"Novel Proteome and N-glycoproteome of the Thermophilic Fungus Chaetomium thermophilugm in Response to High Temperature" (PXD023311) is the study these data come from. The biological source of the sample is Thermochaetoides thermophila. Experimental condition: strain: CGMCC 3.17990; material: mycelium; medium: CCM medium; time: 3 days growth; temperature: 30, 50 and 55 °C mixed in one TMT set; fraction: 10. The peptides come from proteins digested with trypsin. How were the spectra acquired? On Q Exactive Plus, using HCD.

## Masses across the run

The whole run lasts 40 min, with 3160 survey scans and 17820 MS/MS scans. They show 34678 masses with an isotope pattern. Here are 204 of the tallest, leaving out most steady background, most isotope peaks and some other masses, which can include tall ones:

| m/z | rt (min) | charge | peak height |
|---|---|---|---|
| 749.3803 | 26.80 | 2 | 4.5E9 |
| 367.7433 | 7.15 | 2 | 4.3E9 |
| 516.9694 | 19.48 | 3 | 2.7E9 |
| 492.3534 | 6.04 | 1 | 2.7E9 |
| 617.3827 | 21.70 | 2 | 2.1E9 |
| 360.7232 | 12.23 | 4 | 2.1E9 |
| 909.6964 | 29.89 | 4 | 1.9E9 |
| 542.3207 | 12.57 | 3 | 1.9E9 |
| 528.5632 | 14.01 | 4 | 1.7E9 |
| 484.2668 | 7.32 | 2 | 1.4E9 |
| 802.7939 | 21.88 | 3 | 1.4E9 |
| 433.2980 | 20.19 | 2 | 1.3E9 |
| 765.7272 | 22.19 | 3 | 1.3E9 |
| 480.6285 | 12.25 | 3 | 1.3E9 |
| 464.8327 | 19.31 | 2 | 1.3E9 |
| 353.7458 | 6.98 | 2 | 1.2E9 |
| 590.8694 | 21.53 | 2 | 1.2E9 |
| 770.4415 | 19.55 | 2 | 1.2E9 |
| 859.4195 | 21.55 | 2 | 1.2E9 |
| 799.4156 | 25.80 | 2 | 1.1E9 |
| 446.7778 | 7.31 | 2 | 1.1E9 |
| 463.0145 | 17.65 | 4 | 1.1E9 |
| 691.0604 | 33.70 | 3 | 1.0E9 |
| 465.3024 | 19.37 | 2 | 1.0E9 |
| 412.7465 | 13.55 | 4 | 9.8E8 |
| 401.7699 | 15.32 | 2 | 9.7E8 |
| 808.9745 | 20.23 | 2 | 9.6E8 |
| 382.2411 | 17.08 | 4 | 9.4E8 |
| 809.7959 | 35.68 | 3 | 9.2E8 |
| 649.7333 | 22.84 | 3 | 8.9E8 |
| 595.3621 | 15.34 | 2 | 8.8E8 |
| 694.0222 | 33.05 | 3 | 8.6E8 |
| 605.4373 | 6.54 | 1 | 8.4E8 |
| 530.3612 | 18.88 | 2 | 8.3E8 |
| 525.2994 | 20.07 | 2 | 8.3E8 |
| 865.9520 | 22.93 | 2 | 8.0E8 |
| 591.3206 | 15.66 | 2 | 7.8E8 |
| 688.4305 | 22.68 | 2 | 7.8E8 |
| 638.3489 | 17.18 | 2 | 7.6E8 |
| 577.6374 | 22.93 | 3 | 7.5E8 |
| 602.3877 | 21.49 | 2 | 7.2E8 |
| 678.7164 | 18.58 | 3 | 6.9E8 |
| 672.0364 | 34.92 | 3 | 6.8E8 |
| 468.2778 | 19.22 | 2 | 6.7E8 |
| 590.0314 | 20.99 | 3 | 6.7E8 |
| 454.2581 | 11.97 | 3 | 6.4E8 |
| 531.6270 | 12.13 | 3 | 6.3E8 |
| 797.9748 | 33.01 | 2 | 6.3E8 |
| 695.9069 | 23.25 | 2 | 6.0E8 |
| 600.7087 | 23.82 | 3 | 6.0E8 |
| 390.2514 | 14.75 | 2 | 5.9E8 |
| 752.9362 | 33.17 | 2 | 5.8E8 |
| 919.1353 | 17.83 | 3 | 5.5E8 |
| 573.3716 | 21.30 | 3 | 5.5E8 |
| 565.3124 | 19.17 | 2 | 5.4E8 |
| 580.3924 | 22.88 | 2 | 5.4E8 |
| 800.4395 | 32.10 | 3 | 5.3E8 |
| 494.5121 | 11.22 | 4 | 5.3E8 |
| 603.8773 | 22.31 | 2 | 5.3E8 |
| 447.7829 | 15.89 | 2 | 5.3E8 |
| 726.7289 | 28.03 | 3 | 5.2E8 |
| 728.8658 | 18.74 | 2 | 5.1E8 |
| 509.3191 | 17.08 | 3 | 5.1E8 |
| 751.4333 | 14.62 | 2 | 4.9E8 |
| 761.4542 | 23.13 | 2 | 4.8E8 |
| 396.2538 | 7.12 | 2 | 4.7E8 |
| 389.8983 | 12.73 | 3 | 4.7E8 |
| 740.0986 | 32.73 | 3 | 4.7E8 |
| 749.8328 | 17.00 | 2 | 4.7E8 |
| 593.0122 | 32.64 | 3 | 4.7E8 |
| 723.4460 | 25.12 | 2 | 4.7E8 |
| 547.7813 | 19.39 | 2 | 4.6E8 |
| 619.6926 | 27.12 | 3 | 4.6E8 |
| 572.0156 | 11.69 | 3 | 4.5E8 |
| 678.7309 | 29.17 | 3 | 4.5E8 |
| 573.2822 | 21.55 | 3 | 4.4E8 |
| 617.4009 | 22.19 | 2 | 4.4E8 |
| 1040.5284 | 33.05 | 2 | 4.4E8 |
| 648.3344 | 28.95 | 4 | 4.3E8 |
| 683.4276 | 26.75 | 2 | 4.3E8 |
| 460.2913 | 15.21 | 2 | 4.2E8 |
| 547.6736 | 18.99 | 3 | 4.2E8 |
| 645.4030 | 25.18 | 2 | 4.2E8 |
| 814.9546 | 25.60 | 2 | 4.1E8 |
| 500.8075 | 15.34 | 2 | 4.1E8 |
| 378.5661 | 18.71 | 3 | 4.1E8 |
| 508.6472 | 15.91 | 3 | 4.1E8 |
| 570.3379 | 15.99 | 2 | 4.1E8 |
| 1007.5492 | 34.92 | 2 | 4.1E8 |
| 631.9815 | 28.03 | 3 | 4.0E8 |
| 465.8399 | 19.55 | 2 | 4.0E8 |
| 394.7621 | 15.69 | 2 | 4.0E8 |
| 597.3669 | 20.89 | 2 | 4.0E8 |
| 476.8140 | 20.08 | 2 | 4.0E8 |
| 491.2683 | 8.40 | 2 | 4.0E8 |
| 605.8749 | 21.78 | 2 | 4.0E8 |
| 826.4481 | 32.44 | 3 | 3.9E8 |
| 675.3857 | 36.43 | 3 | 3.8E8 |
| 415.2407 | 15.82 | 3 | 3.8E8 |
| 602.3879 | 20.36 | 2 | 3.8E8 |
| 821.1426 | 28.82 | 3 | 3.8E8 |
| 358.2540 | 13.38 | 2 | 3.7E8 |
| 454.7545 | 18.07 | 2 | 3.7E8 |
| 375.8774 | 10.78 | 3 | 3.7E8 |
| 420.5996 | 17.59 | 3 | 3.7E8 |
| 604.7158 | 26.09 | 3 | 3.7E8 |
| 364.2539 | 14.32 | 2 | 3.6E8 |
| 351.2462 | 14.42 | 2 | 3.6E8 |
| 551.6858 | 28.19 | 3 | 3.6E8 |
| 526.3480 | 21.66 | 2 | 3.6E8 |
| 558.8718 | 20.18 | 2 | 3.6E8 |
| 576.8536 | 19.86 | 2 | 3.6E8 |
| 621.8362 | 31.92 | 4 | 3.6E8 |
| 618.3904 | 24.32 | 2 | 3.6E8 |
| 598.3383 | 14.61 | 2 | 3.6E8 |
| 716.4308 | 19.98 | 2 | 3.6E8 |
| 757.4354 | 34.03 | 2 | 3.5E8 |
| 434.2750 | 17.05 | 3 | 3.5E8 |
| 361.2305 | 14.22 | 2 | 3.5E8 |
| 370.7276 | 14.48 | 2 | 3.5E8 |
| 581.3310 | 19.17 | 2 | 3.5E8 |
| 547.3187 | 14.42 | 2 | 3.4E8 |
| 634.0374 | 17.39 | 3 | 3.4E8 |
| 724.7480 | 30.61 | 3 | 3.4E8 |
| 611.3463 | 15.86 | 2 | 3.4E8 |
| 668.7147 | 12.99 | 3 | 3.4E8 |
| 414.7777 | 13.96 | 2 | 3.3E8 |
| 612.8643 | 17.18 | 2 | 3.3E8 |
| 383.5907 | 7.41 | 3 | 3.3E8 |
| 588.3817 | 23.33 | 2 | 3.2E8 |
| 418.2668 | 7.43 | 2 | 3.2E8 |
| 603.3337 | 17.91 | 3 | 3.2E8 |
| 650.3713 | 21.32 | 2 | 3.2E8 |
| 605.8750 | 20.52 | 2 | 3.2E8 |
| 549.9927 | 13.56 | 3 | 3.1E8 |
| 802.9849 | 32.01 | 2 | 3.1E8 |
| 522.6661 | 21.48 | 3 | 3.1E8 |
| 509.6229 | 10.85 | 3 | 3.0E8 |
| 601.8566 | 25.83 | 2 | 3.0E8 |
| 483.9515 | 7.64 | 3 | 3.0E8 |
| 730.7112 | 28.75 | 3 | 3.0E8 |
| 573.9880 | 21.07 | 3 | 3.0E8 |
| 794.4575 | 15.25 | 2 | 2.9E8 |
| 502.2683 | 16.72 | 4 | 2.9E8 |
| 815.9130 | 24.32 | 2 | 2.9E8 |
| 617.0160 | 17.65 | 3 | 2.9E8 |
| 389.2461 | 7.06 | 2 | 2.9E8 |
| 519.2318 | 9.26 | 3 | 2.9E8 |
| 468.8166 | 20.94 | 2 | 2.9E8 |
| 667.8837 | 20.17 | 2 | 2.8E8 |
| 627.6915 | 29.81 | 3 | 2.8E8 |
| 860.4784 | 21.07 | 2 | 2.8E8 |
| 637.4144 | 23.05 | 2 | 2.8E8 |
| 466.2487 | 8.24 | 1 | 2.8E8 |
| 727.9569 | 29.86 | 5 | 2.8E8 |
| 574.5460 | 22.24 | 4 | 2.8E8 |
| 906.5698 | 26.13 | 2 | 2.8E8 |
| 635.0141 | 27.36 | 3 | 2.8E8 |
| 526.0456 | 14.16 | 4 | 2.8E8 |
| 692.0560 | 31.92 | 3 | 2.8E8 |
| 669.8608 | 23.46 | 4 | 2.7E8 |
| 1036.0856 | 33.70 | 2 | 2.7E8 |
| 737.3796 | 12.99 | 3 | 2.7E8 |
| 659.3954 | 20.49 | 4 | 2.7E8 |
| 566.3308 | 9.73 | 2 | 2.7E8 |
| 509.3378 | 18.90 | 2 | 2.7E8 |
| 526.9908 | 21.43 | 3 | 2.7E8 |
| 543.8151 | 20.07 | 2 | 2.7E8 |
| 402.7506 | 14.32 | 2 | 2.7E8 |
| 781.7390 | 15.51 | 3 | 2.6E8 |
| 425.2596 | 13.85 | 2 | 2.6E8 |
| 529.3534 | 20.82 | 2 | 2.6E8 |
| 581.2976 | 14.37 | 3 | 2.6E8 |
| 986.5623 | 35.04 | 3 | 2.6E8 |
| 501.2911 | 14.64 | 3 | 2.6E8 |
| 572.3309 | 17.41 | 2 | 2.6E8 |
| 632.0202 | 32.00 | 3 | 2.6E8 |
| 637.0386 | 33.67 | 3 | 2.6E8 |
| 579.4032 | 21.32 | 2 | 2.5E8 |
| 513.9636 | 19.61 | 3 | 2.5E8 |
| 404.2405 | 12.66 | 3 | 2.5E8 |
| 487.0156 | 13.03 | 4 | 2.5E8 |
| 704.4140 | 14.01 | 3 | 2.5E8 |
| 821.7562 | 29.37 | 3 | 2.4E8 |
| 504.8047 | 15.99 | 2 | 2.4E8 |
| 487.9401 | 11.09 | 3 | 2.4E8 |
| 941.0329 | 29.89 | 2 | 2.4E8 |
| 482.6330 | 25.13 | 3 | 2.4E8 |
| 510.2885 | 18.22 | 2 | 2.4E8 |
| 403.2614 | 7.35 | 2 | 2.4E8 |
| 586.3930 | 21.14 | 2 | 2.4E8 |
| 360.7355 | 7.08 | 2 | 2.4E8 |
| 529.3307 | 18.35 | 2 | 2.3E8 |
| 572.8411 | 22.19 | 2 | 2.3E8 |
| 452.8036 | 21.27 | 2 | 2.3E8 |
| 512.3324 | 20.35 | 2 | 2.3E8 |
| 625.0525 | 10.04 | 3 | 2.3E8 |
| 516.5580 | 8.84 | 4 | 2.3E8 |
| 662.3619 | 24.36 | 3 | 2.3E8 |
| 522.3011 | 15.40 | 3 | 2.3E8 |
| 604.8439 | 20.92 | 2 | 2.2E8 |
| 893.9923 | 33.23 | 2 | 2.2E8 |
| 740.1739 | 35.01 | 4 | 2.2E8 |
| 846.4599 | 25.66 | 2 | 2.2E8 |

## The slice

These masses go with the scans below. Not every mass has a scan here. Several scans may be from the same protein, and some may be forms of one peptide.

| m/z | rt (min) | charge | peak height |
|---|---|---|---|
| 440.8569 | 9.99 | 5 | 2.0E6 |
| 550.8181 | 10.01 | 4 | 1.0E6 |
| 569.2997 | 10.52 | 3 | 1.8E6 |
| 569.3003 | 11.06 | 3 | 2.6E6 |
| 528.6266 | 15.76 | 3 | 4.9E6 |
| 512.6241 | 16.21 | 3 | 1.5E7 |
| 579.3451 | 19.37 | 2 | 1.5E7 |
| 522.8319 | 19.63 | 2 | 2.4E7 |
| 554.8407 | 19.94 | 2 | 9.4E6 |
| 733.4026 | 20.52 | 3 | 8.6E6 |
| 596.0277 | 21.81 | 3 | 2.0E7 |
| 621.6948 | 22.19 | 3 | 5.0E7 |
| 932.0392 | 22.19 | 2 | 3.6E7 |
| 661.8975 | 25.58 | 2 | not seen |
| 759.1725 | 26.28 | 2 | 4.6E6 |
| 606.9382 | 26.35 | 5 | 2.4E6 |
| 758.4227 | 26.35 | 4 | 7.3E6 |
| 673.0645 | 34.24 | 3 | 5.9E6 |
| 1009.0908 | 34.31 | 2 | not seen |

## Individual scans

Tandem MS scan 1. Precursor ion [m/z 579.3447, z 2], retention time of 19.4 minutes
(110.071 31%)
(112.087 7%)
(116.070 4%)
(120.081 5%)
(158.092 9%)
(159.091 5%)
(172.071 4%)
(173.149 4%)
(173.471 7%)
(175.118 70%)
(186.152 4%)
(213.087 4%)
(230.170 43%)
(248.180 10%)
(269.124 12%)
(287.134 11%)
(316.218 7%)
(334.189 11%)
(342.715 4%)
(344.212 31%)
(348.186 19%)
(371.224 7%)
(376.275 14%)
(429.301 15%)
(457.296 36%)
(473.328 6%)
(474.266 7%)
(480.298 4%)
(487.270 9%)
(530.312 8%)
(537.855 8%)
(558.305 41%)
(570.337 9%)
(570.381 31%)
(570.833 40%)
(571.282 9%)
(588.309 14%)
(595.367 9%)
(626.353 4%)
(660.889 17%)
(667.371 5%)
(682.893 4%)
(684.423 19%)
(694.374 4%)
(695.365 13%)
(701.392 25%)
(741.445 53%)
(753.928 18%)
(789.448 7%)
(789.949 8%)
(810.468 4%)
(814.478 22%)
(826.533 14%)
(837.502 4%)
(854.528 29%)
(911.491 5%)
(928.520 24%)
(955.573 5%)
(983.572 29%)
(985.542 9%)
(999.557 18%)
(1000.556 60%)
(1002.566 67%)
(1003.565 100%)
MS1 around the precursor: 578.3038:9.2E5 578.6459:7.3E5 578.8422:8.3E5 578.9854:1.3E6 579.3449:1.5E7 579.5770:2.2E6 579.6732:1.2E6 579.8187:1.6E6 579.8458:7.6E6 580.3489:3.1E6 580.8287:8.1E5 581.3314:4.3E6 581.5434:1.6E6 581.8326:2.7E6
Peak labels:
  175.118 y1
  474.266 y4
  588.309 y5
  701.392 y6
  814.478 y7
  344.212 b1
  457.296 b2
  570.381 b3
  684.423 b4
  741.445 b5
  854.528 b6
  983.572 b7
  158.092 y1-NH3
  287.134 y2-NH3
  571.282 y5-NH3
  837.502 b6-NH3
  316.218 a1
  429.301 a2
  826.533 a6
  955.573 a7
  570.337 prec-H2O++
  570.833 prec-NH3++
  172.071 NG internal
  112.087 imm(R-NH3)
  230.170 intact tag
Top candidate: [TMT6plex]-NIINGLER, 0.99

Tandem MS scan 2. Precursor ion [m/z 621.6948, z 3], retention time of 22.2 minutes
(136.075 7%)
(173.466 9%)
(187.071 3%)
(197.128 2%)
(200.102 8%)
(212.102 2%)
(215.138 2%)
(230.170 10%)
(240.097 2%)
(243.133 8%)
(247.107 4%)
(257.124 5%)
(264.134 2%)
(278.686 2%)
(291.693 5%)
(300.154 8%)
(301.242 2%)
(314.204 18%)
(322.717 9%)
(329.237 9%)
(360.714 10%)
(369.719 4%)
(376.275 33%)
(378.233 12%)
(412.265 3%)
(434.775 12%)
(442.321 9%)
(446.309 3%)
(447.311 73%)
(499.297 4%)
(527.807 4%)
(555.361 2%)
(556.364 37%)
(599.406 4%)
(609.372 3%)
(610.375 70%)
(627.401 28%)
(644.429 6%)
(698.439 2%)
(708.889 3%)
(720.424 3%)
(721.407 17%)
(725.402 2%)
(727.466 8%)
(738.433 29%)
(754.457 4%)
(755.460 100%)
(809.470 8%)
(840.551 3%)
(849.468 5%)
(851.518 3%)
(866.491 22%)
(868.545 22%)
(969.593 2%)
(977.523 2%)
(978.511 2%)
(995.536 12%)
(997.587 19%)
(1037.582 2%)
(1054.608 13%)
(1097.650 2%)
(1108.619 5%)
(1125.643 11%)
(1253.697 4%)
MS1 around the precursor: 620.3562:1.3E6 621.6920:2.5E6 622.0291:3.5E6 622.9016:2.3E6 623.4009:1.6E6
Peak labels:
  376.275 y1
  447.311 y2
  610.375 y3
  738.433 y4
  369.719 y4++
  809.470 y5
  866.491 y6
  995.536 y7
  1108.619 y8
  329.237 b1
  442.321 b2
  556.364 b3
  627.401 b4
  755.460 b5
  868.545 b6
  997.587 b7
  1054.608 b8
  1125.643 b9
  1253.697 b10
  720.424 y4-H2O
  721.407 y4-NH3
  849.468 y6-NH3
  977.523 y7-H2O
  978.511 y7-NH3
  851.518 b6-NH3
  1037.582 b8-NH3
  301.242 a1
  599.406 a4
  727.466 a5
  840.551 a6
  969.593 a7
  1097.650 a9
  187.071 EG internal
  200.102 AQ internal
  215.138 LE-CO internal
  243.133 LE internal
  257.124 GAQ internal
  300.154 LEG internal
  136.075 imm(Y)
  230.170 intact tag
Top candidate: [TMT6plex]-VLNAQLEGAQYAK[TMT6plex], 0.99

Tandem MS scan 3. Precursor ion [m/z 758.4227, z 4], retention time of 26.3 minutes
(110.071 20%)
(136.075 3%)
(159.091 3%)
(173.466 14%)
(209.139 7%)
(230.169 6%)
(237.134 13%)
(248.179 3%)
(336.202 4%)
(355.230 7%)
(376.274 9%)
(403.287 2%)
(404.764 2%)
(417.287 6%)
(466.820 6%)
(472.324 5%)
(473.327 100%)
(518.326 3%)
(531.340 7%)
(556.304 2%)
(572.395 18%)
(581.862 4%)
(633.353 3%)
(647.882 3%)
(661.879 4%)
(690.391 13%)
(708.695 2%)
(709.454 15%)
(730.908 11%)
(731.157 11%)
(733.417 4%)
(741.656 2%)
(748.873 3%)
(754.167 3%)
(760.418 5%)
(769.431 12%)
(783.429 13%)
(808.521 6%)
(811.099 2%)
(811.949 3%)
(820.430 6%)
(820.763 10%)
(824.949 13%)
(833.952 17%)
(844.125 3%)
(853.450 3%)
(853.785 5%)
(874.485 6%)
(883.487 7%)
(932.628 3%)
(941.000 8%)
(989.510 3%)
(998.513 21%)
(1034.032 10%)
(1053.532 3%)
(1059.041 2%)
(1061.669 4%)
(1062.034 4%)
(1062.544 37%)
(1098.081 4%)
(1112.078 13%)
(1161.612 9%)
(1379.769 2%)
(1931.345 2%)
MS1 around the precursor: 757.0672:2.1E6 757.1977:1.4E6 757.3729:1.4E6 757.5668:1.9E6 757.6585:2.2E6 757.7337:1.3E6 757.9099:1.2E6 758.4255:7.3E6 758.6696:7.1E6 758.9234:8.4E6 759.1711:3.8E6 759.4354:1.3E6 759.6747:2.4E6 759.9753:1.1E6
Peak labels:
  376.274 y1
  473.327 y2
  572.395 y3
  709.454 y4
  355.230 y4++
  808.521 y5
  404.764 y5++
  518.326 y8++
  633.353 y10++
  733.417 y12++
  417.287 b3++
  932.628 b4
  466.820 b4++
  1061.669 b5
  531.340 b5++
  581.862 b6++
  661.879 b7++
  1379.769 b8
  690.391 b8++
  783.429 b9++
  833.952 b10++
  883.487 b11++
  941.000 b12++
  998.513 b13++
  1034.032 b14++
  1062.544 b15++
  1112.078 b16++
  1161.612 b17++
  820.430 b18+++
  853.450 b19+++
  824.949 b10-H2O++
  874.485 b11-H2O++
  989.510 b13-H2O++
  1053.532 b15-H2O++
  754.167 prec-NH3++++
  209.139 VH-CO internal
  237.134 VH internal
  336.202 VVH internal
  110.071 imm(H)
  159.091 imm(W)
  230.169 intact tag
  820.763 b18+++ iso1
  853.785 b19+++ iso1
Top candidate: [TMT6plex]-K[TMT6plex]FVVETC[Carbamidomethyl]GWTVDDAGVVHVPK[TMT6plex], 0.99

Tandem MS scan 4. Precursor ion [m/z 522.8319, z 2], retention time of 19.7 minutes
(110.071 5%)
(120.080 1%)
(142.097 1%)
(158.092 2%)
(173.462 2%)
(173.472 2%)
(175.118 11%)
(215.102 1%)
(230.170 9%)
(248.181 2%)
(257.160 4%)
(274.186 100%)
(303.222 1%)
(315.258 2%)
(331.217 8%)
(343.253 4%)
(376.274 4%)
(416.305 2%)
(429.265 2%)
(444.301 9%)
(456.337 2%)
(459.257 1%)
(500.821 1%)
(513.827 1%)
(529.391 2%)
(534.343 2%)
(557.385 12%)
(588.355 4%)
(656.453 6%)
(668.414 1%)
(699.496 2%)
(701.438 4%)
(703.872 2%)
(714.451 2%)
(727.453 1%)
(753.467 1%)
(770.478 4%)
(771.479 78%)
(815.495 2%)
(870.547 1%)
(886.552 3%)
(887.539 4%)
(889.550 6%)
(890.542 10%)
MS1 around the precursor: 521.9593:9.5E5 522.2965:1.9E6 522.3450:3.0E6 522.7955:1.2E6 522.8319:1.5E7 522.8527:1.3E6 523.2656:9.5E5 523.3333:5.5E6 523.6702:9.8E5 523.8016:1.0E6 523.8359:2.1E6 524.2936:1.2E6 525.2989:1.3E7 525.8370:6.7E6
Peak labels:
  175.118 y1
  274.186 y2
  714.451 y6
  331.217 b1
  444.301 b2
  557.385 b3
  656.453 b4
  771.479 b5
  870.547 b6
  158.092 y1-NH3
  257.160 y2-NH3
  753.467 b5-H2O
  303.222 a1
  416.305 a2
  529.391 a3
  513.827 prec-H2O++
  215.102 VD internal
  230.170 intact tag
Top candidate: [TMT6plex]-TIIVDVR, 0.99

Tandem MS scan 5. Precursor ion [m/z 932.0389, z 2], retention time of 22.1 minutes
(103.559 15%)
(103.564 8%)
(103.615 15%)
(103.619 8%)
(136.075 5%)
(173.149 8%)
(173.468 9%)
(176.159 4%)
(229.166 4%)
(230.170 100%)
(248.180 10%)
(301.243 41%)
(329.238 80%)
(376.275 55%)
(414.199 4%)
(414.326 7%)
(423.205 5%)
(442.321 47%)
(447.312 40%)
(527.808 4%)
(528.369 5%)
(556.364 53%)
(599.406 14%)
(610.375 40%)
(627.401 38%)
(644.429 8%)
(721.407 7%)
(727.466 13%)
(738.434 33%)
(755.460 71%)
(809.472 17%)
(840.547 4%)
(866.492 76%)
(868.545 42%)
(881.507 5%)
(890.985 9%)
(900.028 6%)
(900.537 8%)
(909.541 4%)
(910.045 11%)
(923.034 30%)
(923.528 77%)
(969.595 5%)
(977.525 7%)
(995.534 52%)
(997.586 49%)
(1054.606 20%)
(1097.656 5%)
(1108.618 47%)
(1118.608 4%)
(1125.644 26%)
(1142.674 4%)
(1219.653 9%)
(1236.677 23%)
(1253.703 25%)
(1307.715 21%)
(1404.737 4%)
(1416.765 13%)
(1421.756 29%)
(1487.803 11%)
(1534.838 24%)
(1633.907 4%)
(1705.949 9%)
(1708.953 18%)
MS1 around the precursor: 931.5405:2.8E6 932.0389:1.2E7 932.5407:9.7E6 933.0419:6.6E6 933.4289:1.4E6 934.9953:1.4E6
The same neutral mass as scan 2, at another charge and at about the same time. Recurring here: that scan's y1, y2, y3, y4, y5, y6, y7 and y8.
Peak labels:
  376.275 y1
  447.312 y2
  610.375 y3
  738.434 y4
  809.472 y5
  866.492 y6
  995.534 y7
  1108.618 y8
  1236.677 y9
  1307.715 y10
  1421.756 y11
  1534.838 y12
  329.238 b1
  442.321 b2
  556.364 b3
  627.401 b4
  755.460 b5
  868.545 b6
  997.586 b7
  1054.606 b8
  1125.644 b9
  1253.703 b10
  1416.765 b11
  1487.803 b12
  721.407 y4-NH3
  977.525 y7-H2O
  1219.653 y9-NH3
  1404.737 y11-NH3
  301.243 a1
  414.326 a2
  528.369 a3
  599.406 a4
  727.466 a5
  840.547 a6
  969.595 a7
  1097.656 a9
  923.034 prec-H2O++
  923.528 prec-NH3++
  136.075 imm(Y)
  230.170 intact tag
Top candidate: [TMT6plex]-VLNAQLEGAQYAK[TMT6plex], 0.99

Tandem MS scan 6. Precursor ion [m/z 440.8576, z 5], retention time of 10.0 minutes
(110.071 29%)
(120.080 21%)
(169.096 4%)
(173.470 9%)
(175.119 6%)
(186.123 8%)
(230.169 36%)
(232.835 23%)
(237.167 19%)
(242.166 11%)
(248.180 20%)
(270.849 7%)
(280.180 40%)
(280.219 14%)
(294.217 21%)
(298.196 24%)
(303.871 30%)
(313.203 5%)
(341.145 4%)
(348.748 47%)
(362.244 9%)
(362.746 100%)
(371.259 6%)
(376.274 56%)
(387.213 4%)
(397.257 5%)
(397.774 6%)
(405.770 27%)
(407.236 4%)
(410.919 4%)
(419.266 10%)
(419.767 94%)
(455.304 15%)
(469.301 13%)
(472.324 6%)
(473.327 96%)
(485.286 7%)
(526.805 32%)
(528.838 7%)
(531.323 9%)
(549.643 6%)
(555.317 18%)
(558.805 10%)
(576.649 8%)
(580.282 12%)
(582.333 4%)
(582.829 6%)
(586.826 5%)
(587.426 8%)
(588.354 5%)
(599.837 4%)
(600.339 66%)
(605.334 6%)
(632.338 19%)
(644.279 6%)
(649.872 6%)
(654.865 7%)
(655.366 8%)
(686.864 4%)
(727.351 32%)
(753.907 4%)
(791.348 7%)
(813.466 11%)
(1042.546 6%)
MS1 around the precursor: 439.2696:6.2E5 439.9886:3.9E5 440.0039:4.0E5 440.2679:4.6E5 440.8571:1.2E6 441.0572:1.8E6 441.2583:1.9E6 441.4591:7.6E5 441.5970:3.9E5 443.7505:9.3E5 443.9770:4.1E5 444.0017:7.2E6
Peak labels:
  376.274 y1
  473.327 y2
  237.167 y2++
  588.354 y3
  813.466 y5
  407.236 y5++
  485.286 y6++
  558.805 y7++
  632.338 y8++
  587.426 b1
  294.217 b1++
  362.746 b2++
  242.166 b2+++
  419.767 b3++
  280.180 b3+++
  469.301 b4++
  313.203 b4+++
  576.649 b10+++
  526.805 y7-CH4SO++
  600.339 y8-CH4SO++
  341.145 PQD internal
  110.071 imm(H)
  120.080 imm(F)
  230.169 intact tag
Top candidate: [TMT6plex]-K[TMT6plex]HNVFM[Oxidation]RPQDPK[TMT6plex], 0.99

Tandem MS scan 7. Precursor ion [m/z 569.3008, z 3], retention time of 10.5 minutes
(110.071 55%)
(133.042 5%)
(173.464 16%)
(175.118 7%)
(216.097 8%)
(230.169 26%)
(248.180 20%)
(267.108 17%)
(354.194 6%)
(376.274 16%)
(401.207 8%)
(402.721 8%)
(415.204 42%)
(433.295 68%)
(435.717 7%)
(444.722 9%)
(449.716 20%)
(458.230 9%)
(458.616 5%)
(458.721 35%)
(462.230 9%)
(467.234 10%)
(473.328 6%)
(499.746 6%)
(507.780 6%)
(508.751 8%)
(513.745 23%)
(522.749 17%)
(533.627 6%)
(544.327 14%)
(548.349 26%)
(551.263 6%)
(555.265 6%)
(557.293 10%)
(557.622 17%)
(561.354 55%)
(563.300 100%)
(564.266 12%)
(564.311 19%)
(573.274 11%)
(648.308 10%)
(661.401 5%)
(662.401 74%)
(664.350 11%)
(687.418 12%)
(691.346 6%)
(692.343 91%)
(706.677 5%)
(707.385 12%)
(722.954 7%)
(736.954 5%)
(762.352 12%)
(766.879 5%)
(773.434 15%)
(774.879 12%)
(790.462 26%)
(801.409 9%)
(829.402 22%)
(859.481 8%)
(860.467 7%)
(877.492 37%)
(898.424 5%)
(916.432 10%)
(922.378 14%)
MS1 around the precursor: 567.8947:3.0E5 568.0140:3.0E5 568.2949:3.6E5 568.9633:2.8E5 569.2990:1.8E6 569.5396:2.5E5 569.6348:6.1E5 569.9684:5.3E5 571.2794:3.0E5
Peak labels:
  376.274 y1
  433.295 y2
  561.354 y3
  662.401 y4
  790.462 y5
  877.492 y6
  507.780 y7++
  563.300 b3
  692.343 b4
  829.402 b5
  415.204 b5++
  916.432 b6
  458.721 b6++
  522.749 b7++
  573.274 b8++
  544.327 y3-NH3
  773.434 y5-NH3
  859.481 y6-H2O
  860.467 y6-NH3
  898.424 b6-H2O
  449.716 b6-H2O++
  513.745 b7-H2O++
  564.266 b8-H2O++
  664.350 a4
  801.409 a5
  216.097 SQ internal
  267.108 EH internal
  110.071 imm(H)
  230.169 intact tag
Top candidate: [TMT6plex]-FAN[Deamidated]EHSQTQGK[TMT6plex], 0.98

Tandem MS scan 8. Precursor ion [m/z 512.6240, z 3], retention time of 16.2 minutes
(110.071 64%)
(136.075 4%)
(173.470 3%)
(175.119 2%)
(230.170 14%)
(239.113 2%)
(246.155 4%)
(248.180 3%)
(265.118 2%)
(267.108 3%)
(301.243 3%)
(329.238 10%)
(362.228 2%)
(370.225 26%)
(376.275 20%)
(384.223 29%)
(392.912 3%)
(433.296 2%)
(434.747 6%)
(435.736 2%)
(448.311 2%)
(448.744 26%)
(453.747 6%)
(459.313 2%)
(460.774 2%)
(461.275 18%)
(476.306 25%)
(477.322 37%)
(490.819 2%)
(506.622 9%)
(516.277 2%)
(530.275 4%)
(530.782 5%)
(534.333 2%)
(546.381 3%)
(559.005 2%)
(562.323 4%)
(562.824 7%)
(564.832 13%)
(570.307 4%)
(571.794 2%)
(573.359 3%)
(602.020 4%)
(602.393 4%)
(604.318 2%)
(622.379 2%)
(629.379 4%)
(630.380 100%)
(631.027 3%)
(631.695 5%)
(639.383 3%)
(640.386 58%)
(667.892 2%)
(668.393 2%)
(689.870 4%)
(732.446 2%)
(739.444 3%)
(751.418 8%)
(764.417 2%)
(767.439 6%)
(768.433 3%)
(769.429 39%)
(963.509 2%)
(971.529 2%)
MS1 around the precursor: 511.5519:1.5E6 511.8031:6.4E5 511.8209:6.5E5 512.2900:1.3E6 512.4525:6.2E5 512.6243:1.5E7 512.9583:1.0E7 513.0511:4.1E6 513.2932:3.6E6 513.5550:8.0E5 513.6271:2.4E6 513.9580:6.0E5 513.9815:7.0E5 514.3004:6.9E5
Peak labels:
  376.275 y1
  477.322 y2
  640.386 y3
  769.429 y4
  453.747 y5++
  963.509 y6
  530.782 y7++
  604.318 y8++
  329.238 b1
  476.306 b2
  573.359 b3
  630.380 b4
  767.439 b5
  384.223 b5++
  448.744 b6++
  530.275 b7++
  459.313 y2-H2O
  622.379 y3-H2O
  751.418 y4-H2O
  571.794 b8-H2O++
  301.243 a1
  448.311 a2
  739.444 a5
  506.622 prec-H2O+++
  768.433 prec++
  239.113 HE-CO internal
  265.118 YT internal
  267.108 HE internal
  110.071 imm(H)
  136.075 imm(Y)
  230.170 intact tag
Top candidate: [TMT6plex]-VFPGHEYTK[TMT6plex], 0.99

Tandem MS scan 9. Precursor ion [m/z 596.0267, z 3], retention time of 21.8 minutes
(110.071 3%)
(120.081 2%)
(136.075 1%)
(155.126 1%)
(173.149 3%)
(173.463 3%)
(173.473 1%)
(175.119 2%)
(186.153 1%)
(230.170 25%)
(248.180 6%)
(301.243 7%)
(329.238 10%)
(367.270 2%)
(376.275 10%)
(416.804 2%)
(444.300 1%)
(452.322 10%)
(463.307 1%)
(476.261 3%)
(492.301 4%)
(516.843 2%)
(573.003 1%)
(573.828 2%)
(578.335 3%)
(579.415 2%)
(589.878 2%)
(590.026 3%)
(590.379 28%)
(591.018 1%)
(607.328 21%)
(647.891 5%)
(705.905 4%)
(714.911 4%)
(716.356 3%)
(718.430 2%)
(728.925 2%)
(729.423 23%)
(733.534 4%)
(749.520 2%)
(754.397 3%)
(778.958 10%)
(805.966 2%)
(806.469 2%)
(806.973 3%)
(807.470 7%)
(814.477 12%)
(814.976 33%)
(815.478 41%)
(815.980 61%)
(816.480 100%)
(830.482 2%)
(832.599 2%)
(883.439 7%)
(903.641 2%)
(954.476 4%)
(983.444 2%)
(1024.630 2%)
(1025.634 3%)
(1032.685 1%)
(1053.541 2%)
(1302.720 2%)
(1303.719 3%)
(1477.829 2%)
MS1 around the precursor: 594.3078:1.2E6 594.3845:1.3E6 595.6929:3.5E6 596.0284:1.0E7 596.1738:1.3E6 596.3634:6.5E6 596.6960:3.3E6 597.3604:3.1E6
Peak labels:
  376.275 y1
  733.534 y2
  367.270 y2++
  832.599 y3
  416.804 y3++
  903.641 y4
  452.322 y4++
  1032.685 y5
  516.843 y5++
  590.379 y6++
  647.891 y7++
  729.423 y8++
  329.238 b1
  492.301 b2
  607.328 b3
  754.397 b4
  883.439 b5
  954.476 b6
  1053.541 b7
  705.905 b8++
  301.243 a1
  590.026 prec-H2O+++
  120.081 imm(F)
  136.075 imm(Y)
  230.170 intact tag
Top candidate: [TMT6plex]-VYDFEAVK[TMT6plex]K[TMT6plex], 0.99

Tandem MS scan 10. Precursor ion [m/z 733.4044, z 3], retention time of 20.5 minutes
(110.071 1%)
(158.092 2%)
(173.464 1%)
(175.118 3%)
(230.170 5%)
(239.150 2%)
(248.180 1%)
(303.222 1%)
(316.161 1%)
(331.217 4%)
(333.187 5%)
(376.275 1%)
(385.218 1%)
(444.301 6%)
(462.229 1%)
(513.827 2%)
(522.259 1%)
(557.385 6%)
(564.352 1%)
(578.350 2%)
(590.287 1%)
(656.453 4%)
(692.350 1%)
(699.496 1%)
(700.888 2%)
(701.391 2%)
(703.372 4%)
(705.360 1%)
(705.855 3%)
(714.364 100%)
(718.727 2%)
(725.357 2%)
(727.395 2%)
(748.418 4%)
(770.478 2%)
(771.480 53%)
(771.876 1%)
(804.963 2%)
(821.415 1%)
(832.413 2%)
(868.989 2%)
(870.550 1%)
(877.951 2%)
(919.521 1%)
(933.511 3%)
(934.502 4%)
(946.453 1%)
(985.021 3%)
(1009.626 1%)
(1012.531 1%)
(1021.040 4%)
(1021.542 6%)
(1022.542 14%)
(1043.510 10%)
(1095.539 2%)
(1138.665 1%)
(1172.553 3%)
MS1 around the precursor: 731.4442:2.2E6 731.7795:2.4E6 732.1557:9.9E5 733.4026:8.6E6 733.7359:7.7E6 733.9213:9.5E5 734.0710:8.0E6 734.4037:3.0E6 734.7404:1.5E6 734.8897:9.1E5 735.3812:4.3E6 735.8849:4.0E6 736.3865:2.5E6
Relative to scan 4, the neutral mass is about 1153.54 Da heavier. Recurring here: scan 4's b1, b2, b3, b4, b5, b6 and y1.
Peak labels:
  175.118 y1
  333.187 y3
  462.229 y4
  590.287 y5
  703.372 y6
  832.413 y7
  946.453 y8
  1043.510 y9
  522.259 y9++
  1172.553 y10
  714.364 y12++
  771.876 y13++
  821.415 y14++
  877.951 y15++
  934.502 y16++
  331.217 b1
  444.301 b2
  557.385 b3
  656.453 b4
  771.480 b5
  870.550 b6
  513.827 b7++
  578.350 b8++
  748.418 b11++
  804.963 b12++
  868.989 b13++
  933.511 b14++
  158.092 y1-NH3
  316.161 y3-NH3
  705.360 y12-H2O++
  705.855 y12-NH3++
  1009.626 b7-NH3
  1138.665 b8-NH3
  303.222 a1
  727.395 prec-H2O+++
  385.218 VRE internal
  230.170 intact tag
Top candidate: [TMT6plex]-TIIVDVREPNELQETGR, 0.99

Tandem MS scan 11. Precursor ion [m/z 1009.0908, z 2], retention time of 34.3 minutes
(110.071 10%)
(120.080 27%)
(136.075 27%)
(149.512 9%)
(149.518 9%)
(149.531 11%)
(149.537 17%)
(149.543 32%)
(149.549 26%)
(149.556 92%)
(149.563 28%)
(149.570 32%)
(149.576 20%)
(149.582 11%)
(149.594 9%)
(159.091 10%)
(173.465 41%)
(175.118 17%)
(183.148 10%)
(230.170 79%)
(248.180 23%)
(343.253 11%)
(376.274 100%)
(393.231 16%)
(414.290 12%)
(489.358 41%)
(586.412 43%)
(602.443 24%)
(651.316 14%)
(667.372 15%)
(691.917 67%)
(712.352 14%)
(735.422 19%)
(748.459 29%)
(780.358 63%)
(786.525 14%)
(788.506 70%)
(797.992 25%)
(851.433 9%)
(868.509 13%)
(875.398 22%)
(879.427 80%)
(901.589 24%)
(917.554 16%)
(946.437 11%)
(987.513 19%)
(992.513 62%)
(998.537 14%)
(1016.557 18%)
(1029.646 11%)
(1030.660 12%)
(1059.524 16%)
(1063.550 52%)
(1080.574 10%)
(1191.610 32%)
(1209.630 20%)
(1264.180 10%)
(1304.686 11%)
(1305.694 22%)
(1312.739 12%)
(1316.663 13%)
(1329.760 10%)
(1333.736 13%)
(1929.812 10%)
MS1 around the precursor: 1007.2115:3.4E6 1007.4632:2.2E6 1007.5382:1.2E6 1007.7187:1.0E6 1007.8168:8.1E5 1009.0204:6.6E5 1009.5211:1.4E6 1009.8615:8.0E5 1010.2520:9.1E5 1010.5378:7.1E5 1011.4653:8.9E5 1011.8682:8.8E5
Peak labels:
  376.274 y1
  1030.660 y7
  343.253 b1
  987.513 b7
  1312.739 b10
  230.170 intact tag
Top candidate: [TMT6plex]-LLADTEDVIITEVK[TMT6plex], 0.90

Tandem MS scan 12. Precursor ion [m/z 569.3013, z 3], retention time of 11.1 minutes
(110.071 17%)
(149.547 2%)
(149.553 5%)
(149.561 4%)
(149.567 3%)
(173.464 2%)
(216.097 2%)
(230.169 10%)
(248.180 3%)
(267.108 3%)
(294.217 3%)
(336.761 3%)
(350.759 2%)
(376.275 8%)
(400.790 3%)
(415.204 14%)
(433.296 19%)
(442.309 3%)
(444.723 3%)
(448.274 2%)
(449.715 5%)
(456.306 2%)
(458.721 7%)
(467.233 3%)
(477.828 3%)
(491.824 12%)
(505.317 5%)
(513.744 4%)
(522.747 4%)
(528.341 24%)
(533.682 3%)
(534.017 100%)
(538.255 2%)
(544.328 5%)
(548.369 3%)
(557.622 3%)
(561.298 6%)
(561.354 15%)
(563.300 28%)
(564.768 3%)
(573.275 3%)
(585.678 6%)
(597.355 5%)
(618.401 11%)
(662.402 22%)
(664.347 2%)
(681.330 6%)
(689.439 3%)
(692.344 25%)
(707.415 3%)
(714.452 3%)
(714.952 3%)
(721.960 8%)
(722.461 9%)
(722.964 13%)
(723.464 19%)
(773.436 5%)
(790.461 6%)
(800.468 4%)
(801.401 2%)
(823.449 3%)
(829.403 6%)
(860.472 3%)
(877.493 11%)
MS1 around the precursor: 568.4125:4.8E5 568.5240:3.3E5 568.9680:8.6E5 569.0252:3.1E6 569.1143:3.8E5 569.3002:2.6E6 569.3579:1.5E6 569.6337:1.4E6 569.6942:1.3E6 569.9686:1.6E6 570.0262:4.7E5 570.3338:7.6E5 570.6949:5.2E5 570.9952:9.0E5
Same precursor as scan 7. Shared peaks include scan 7's b7++, b8++, y1, y2, y3, y4, y5 and y6.
Peak labels:
  376.275 y1
  433.296 y2
  561.354 y3
  662.402 y4
  790.461 y5
  877.493 y6
  448.274 b2
  563.300 b3
  692.344 b4
  829.403 b5
  415.204 b5++
  458.721 b6++
  522.747 b7++
  573.275 b8++
  544.328 y3-NH3
  773.436 y5-NH3
  860.472 y6-NH3
  449.715 b6-H2O++
  513.744 b7-H2O++
  664.347 a4
  110.071 imm(H)
  230.169 intact tag
Top candidate: [TMT6plex]-FAN[Deamidated]EHSQTQGK[TMT6plex], 0.99

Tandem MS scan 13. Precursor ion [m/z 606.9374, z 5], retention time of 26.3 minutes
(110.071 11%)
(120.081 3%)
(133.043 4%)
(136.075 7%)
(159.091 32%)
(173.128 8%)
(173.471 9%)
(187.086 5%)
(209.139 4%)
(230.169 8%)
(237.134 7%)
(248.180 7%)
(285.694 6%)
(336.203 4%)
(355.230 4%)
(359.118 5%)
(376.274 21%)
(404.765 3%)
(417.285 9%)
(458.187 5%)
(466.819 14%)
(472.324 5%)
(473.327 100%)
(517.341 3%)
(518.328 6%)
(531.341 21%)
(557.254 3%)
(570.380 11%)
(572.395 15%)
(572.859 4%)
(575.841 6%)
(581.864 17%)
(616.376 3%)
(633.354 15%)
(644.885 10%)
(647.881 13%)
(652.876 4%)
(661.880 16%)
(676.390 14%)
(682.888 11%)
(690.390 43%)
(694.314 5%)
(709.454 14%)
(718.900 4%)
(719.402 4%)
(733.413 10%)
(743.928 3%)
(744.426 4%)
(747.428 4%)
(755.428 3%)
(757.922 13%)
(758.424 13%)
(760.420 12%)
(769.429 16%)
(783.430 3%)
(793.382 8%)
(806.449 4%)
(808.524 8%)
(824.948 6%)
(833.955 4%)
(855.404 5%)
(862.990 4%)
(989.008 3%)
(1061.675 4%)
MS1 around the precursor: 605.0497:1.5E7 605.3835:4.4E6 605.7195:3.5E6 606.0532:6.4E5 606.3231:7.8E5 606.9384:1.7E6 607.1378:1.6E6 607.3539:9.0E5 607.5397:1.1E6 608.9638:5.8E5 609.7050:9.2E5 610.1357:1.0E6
Same neutral mass as scan 3, in a different charge state and at about the same time. Shared peaks include that scan's y3, y4, y4++, y5, y5++, y8++, y10++ and y12++.
Peak labels:
  376.274 y1
  473.327 y2
  572.395 y3
  709.454 y4
  355.230 y4++
  808.524 y5
  404.765 y5++
  518.328 y8++
  575.841 y9++
  633.354 y10++
  682.888 y11++
  733.413 y12++
  417.285 b3++
  466.819 b4++
  1061.675 b5
  531.341 b5++
  581.864 b6++
  661.880 b7++
  690.390 b8++
  783.430 b9++
  833.955 b10++
  572.859 b6-H2O++
  652.876 b7-H2O++
  824.948 b10-H2O++
  758.424 prec++++
  209.139 VH-CO internal
  237.134 VH internal
  336.203 VVH internal
  359.118 DDAG internal
  110.071 imm(H)
  120.081 imm(F)
  133.043 imm(C(cam))
  159.091 imm(W)
  230.169 intact tag
Top candidate: [TMT6plex]-K[TMT6plex]FVVETC[Carbamidomethyl]GWTVDDAGVVHVPK[TMT6plex], 0.99

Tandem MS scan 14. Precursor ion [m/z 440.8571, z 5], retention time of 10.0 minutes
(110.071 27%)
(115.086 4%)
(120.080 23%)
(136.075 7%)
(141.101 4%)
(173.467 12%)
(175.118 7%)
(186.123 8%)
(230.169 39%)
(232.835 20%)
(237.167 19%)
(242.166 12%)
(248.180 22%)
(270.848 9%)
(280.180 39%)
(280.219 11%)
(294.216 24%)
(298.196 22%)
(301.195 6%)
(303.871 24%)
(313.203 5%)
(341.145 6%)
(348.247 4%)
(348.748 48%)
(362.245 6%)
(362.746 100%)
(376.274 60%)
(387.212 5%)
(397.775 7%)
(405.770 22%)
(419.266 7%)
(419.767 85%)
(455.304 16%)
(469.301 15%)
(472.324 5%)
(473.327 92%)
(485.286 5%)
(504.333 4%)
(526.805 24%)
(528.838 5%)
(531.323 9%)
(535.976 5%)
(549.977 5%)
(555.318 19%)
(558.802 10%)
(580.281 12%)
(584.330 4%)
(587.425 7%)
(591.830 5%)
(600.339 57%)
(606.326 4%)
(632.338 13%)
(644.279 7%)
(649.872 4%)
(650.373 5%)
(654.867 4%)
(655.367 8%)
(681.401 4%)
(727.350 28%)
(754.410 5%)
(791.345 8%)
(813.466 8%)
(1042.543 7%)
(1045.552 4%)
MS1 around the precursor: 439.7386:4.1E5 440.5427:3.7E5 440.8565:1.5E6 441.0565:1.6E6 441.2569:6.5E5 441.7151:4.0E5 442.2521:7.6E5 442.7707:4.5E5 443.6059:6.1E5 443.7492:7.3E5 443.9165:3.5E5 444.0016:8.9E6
Same precursor as scan 6 and at about the same time. Shared peaks include scan 6's b4+++, y1, y2, y2++, y5, y6++, y7++ and y8++.
Peak labels:
  376.274 y1
  473.327 y2
  237.167 y2++
  813.466 y5
  485.286 y6++
  558.802 y7++
  632.338 y8++
  587.425 b1
  294.216 b1++
  362.746 b2++
  242.166 b2+++
  419.767 b3++
  280.180 b3+++
  469.301 b4++
  313.203 b4+++
  526.805 y7-CH4SO++
  600.339 y8-CH4SO++
  341.145 PQD internal
  110.071 imm(H)
  120.080 imm(F)
  230.169 intact tag
Top candidate: [TMT6plex]-K[TMT6plex]HNVFM[Oxidation]RPQDPK[TMT6plex], 0.99

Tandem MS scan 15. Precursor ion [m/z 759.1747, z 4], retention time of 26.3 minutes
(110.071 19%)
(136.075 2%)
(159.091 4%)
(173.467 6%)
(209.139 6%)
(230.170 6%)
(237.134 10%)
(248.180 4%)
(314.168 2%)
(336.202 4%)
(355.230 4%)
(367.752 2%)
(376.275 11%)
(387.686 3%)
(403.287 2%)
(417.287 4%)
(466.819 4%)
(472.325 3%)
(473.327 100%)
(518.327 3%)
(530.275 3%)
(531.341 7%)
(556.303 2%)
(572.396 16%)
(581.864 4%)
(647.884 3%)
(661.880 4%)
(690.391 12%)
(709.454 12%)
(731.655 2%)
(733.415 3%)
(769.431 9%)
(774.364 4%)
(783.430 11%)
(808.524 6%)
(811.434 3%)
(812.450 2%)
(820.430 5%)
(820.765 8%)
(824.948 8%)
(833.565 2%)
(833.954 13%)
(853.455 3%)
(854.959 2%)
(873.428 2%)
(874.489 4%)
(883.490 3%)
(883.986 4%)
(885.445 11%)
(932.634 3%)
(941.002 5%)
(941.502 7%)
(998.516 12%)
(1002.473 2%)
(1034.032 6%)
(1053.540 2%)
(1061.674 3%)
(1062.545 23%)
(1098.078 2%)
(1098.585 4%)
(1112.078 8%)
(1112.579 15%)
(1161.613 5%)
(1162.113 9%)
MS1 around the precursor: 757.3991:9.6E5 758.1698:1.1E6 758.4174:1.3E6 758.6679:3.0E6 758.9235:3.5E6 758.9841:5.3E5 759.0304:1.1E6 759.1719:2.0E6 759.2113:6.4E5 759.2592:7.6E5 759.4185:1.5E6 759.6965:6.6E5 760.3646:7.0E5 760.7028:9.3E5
Peak labels:
  376.275 y1
  473.327 y2
  572.396 y3
  709.454 y4
  355.230 y4++
  808.524 y5
  518.327 y8++
  733.415 y12++
  854.959 y14++
  367.752 b2++
  833.565 b3
  417.287 b3++
  932.634 b4
  466.819 b4++
  1061.674 b5
  531.341 b5++
  581.864 b6++
  661.880 b7++
  690.391 b8++
  783.430 b9++
  833.954 b10++
  883.490 b11++
  941.002 b12++
  998.516 b13++
  1034.032 b14++
  1062.545 b15++
  1112.078 b16++
  1161.613 b17++
  820.430 b18+++
  853.455 b19+++
  824.948 b10-H2O++
  874.489 b11-H2O++
  1053.540 b15-H2O++
  209.139 VH-CO internal
  237.134 VH internal
  336.202 VVH internal
  110.071 imm(H)
  159.091 imm(W)
  230.170 intact tag
  820.765 b18+++ iso1
  883.986 b11++ iso1
  941.502 b12++ iso1
  1112.579 b16++ iso1
  1162.113 b17++ iso1
Top candidate: [TMT6plex]-K[TMT6plex]FVVETC[Carbamidomethyl]GWTVDDAGVVHVPK[TMT6plex] via the M+3 peak, 0.99

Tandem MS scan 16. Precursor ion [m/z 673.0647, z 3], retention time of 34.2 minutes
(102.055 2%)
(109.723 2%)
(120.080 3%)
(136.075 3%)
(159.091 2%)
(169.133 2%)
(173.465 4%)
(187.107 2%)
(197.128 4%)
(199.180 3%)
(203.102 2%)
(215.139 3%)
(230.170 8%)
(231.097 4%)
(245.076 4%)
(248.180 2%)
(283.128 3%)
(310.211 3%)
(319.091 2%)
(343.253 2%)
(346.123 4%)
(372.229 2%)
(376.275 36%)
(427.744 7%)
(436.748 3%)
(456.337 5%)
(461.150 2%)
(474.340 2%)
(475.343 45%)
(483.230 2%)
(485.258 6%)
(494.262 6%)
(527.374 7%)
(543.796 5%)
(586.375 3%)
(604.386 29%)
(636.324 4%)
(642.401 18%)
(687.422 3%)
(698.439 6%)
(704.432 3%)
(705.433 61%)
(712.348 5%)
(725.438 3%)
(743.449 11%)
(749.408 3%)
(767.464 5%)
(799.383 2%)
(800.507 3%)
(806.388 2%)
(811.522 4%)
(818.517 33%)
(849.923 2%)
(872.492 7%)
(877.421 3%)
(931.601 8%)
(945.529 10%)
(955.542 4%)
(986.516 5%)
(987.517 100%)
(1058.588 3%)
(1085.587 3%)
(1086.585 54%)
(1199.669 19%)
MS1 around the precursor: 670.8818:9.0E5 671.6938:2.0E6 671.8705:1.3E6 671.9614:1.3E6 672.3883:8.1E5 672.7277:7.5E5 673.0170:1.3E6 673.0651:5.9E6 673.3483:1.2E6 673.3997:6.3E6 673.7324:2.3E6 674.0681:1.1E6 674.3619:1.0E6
The same neutral mass as scan 11, at another charge and at about the same time. Shared peaks include scan 11's b1, b7 and y1.
Peak labels:
  376.275 y1
  475.343 y2
  604.386 y3
  705.433 y4
  818.517 y5
  931.601 y6
  343.253 b1
  456.337 b2
  527.374 b3
  642.401 b4
  743.449 b5
  872.492 b6
  987.517 b7
  1086.585 b8
  1199.669 b9
  586.375 y3-H2O
  687.422 y4-H2O
  800.507 y5-H2O
  725.438 b5-H2O
  1058.588 a8
  197.128 IT-H2O internal
  203.102 TE-CO internal
  215.139 IT internal
  231.097 TE internal
  245.076 ED internal
  346.123 DTE internal
  461.150 DTED internal
  102.055 imm(E)
  230.170 intact tag
Top candidate: [TMT6plex]-LLADTEDVIITEVK[TMT6plex], 0.99

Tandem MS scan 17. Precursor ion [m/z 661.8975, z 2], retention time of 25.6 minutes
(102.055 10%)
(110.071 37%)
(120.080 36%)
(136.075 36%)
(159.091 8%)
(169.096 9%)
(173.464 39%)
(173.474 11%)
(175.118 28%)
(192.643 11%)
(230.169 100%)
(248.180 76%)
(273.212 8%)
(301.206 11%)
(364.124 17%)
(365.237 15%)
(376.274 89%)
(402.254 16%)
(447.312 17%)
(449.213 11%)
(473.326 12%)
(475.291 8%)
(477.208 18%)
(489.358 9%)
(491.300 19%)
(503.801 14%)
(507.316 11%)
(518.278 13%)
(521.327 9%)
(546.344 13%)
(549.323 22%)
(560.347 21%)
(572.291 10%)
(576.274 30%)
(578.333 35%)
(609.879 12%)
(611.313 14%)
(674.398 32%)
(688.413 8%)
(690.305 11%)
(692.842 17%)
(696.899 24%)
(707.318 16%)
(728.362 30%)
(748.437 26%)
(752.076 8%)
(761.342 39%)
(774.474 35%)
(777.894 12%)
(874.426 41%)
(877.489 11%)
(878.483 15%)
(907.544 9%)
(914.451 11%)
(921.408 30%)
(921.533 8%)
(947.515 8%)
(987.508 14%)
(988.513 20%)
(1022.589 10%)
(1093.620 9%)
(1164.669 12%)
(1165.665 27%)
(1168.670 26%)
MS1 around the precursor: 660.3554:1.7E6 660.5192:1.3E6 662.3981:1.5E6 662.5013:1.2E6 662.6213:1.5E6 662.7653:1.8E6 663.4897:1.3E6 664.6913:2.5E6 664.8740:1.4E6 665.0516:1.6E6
Peak labels:
  376.274 y1
  507.316 y2
  774.474 y5
  921.533 y6
  1022.589 y7
  301.206 b1
  402.254 b2
  549.323 b3
  947.515 b7
  273.212 a1
  521.327 a3
  120.080 imm(F)
  230.169 intact tag
Top candidate: [TMT6plex]-ATFPGLMK[TMT6plex], 0.98

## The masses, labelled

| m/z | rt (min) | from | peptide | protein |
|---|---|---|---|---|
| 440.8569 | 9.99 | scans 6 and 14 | [TMT6plex]-K[TMT6plex]HNVFM[Oxidation]RPQDPK[TMT6plex] | hydroxyacylglutathione hydrolase (G0SGE8) |
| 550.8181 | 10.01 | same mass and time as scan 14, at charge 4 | [TMT6plex]-K[TMT6plex]HNVFM[Oxidation]RPQDPK[TMT6plex] | hydroxyacylglutathione hydrolase (G0SGE8) |
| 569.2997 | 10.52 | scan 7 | [TMT6plex]-FAN[Deamidated]EHSQTQGK[TMT6plex] | hydroxyacylglutathione hydrolase (G0SGE8) |
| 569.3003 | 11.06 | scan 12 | [TMT6plex]-FAN[Deamidated]EHSQTQGK[TMT6plex] | hydroxyacylglutathione hydrolase (G0SGE8) |
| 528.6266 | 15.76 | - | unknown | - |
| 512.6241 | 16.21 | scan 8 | [TMT6plex]-VFPGHEYTK[TMT6plex] | hydroxyacylglutathione hydrolase (G0SGE8) |
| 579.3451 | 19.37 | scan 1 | [TMT6plex]-NIINGLER | Eukaryotic translation initiation factor 3 subunit K (G0S2Z7) |
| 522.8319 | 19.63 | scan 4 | [TMT6plex]-TIIVDVR | Thiosulfate sulfurtransferase-like protein (G0S8G2) |
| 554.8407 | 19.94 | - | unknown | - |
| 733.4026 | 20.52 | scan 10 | [TMT6plex]-TIIVDVREPNELQETGR | Thiosulfate sulfurtransferase-like protein (G0S8G2) |
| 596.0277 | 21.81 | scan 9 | [TMT6plex]-VYDFEAVK[TMT6plex]K[TMT6plex] | Thiosulfate sulfurtransferase-like protein (G0S8G2) |
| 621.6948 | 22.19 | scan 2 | [TMT6plex]-VLNAQLEGAQYAK[TMT6plex] | Eukaryotic translation initiation factor 3 subunit K (G0S2Z7) |
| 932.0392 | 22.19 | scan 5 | [TMT6plex]-VLNAQLEGAQYAK[TMT6plex] | Eukaryotic translation initiation factor 3 subunit K (G0S2Z7) |
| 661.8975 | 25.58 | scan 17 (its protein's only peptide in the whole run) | [TMT6plex]-ATFPGLMK[TMT6plex] | Glycosyl transferase CAP10 domain-containing protein (G0S9A9) (rests on one peptide) |
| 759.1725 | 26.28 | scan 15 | [TMT6plex]-K[TMT6plex]FVVETC[Carbamidomethyl]GWTVDDAGVVHVPK[TMT6plex] via the M+3 peak | Eukaryotic translation initiation factor 3 subunit K (G0S2Z7) |
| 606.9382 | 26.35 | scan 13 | [TMT6plex]-K[TMT6plex]FVVETC[Carbamidomethyl]GWTVDDAGVVHVPK[TMT6plex] | Eukaryotic translation initiation factor 3 subunit K (G0S2Z7) |
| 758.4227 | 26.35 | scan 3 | [TMT6plex]-K[TMT6plex]FVVETC[Carbamidomethyl]GWTVDDAGVVHVPK[TMT6plex] | Eukaryotic translation initiation factor 3 subunit K (G0S2Z7) |
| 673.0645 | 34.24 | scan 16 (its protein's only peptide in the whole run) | [TMT6plex]-LLADTEDVIITEVK[TMT6plex] | Uncharacterized protein (G0SE73) (rests on one peptide) |
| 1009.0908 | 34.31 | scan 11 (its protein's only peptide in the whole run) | [TMT6plex]-LLADTEDVIITEVK[TMT6plex] | Uncharacterized protein (G0SE73) (rests on one peptide) |

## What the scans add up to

- Scans 1, 2, 3, 5, 13 and 15: 3 peptides of Eukaryotic translation initiation factor 3 subunit K (CTHT_0019100, G0S2Z7, Chaetomium thermophilum). These scans cover residues 15-22, 124-136 and 195-215 of its 247 residues.
- Scans 4, 9 and 10: 3 peptides of Thiosulfate sulfurtransferase-like protein (CTHT_0029770, G0S8G2, Chaetomium thermophilum). These scans cover residues 111-119 and 128-144 of its 226 residues.
- Scans 6, 7, 8, 12 and 14: 3 peptides of hydroxyacylglutathione hydrolase (CTHT_0066070, G0SGE8, Chaetomium thermophilum). These scans cover residues 173-181, 202-212 and 220-231 of its 511 residues.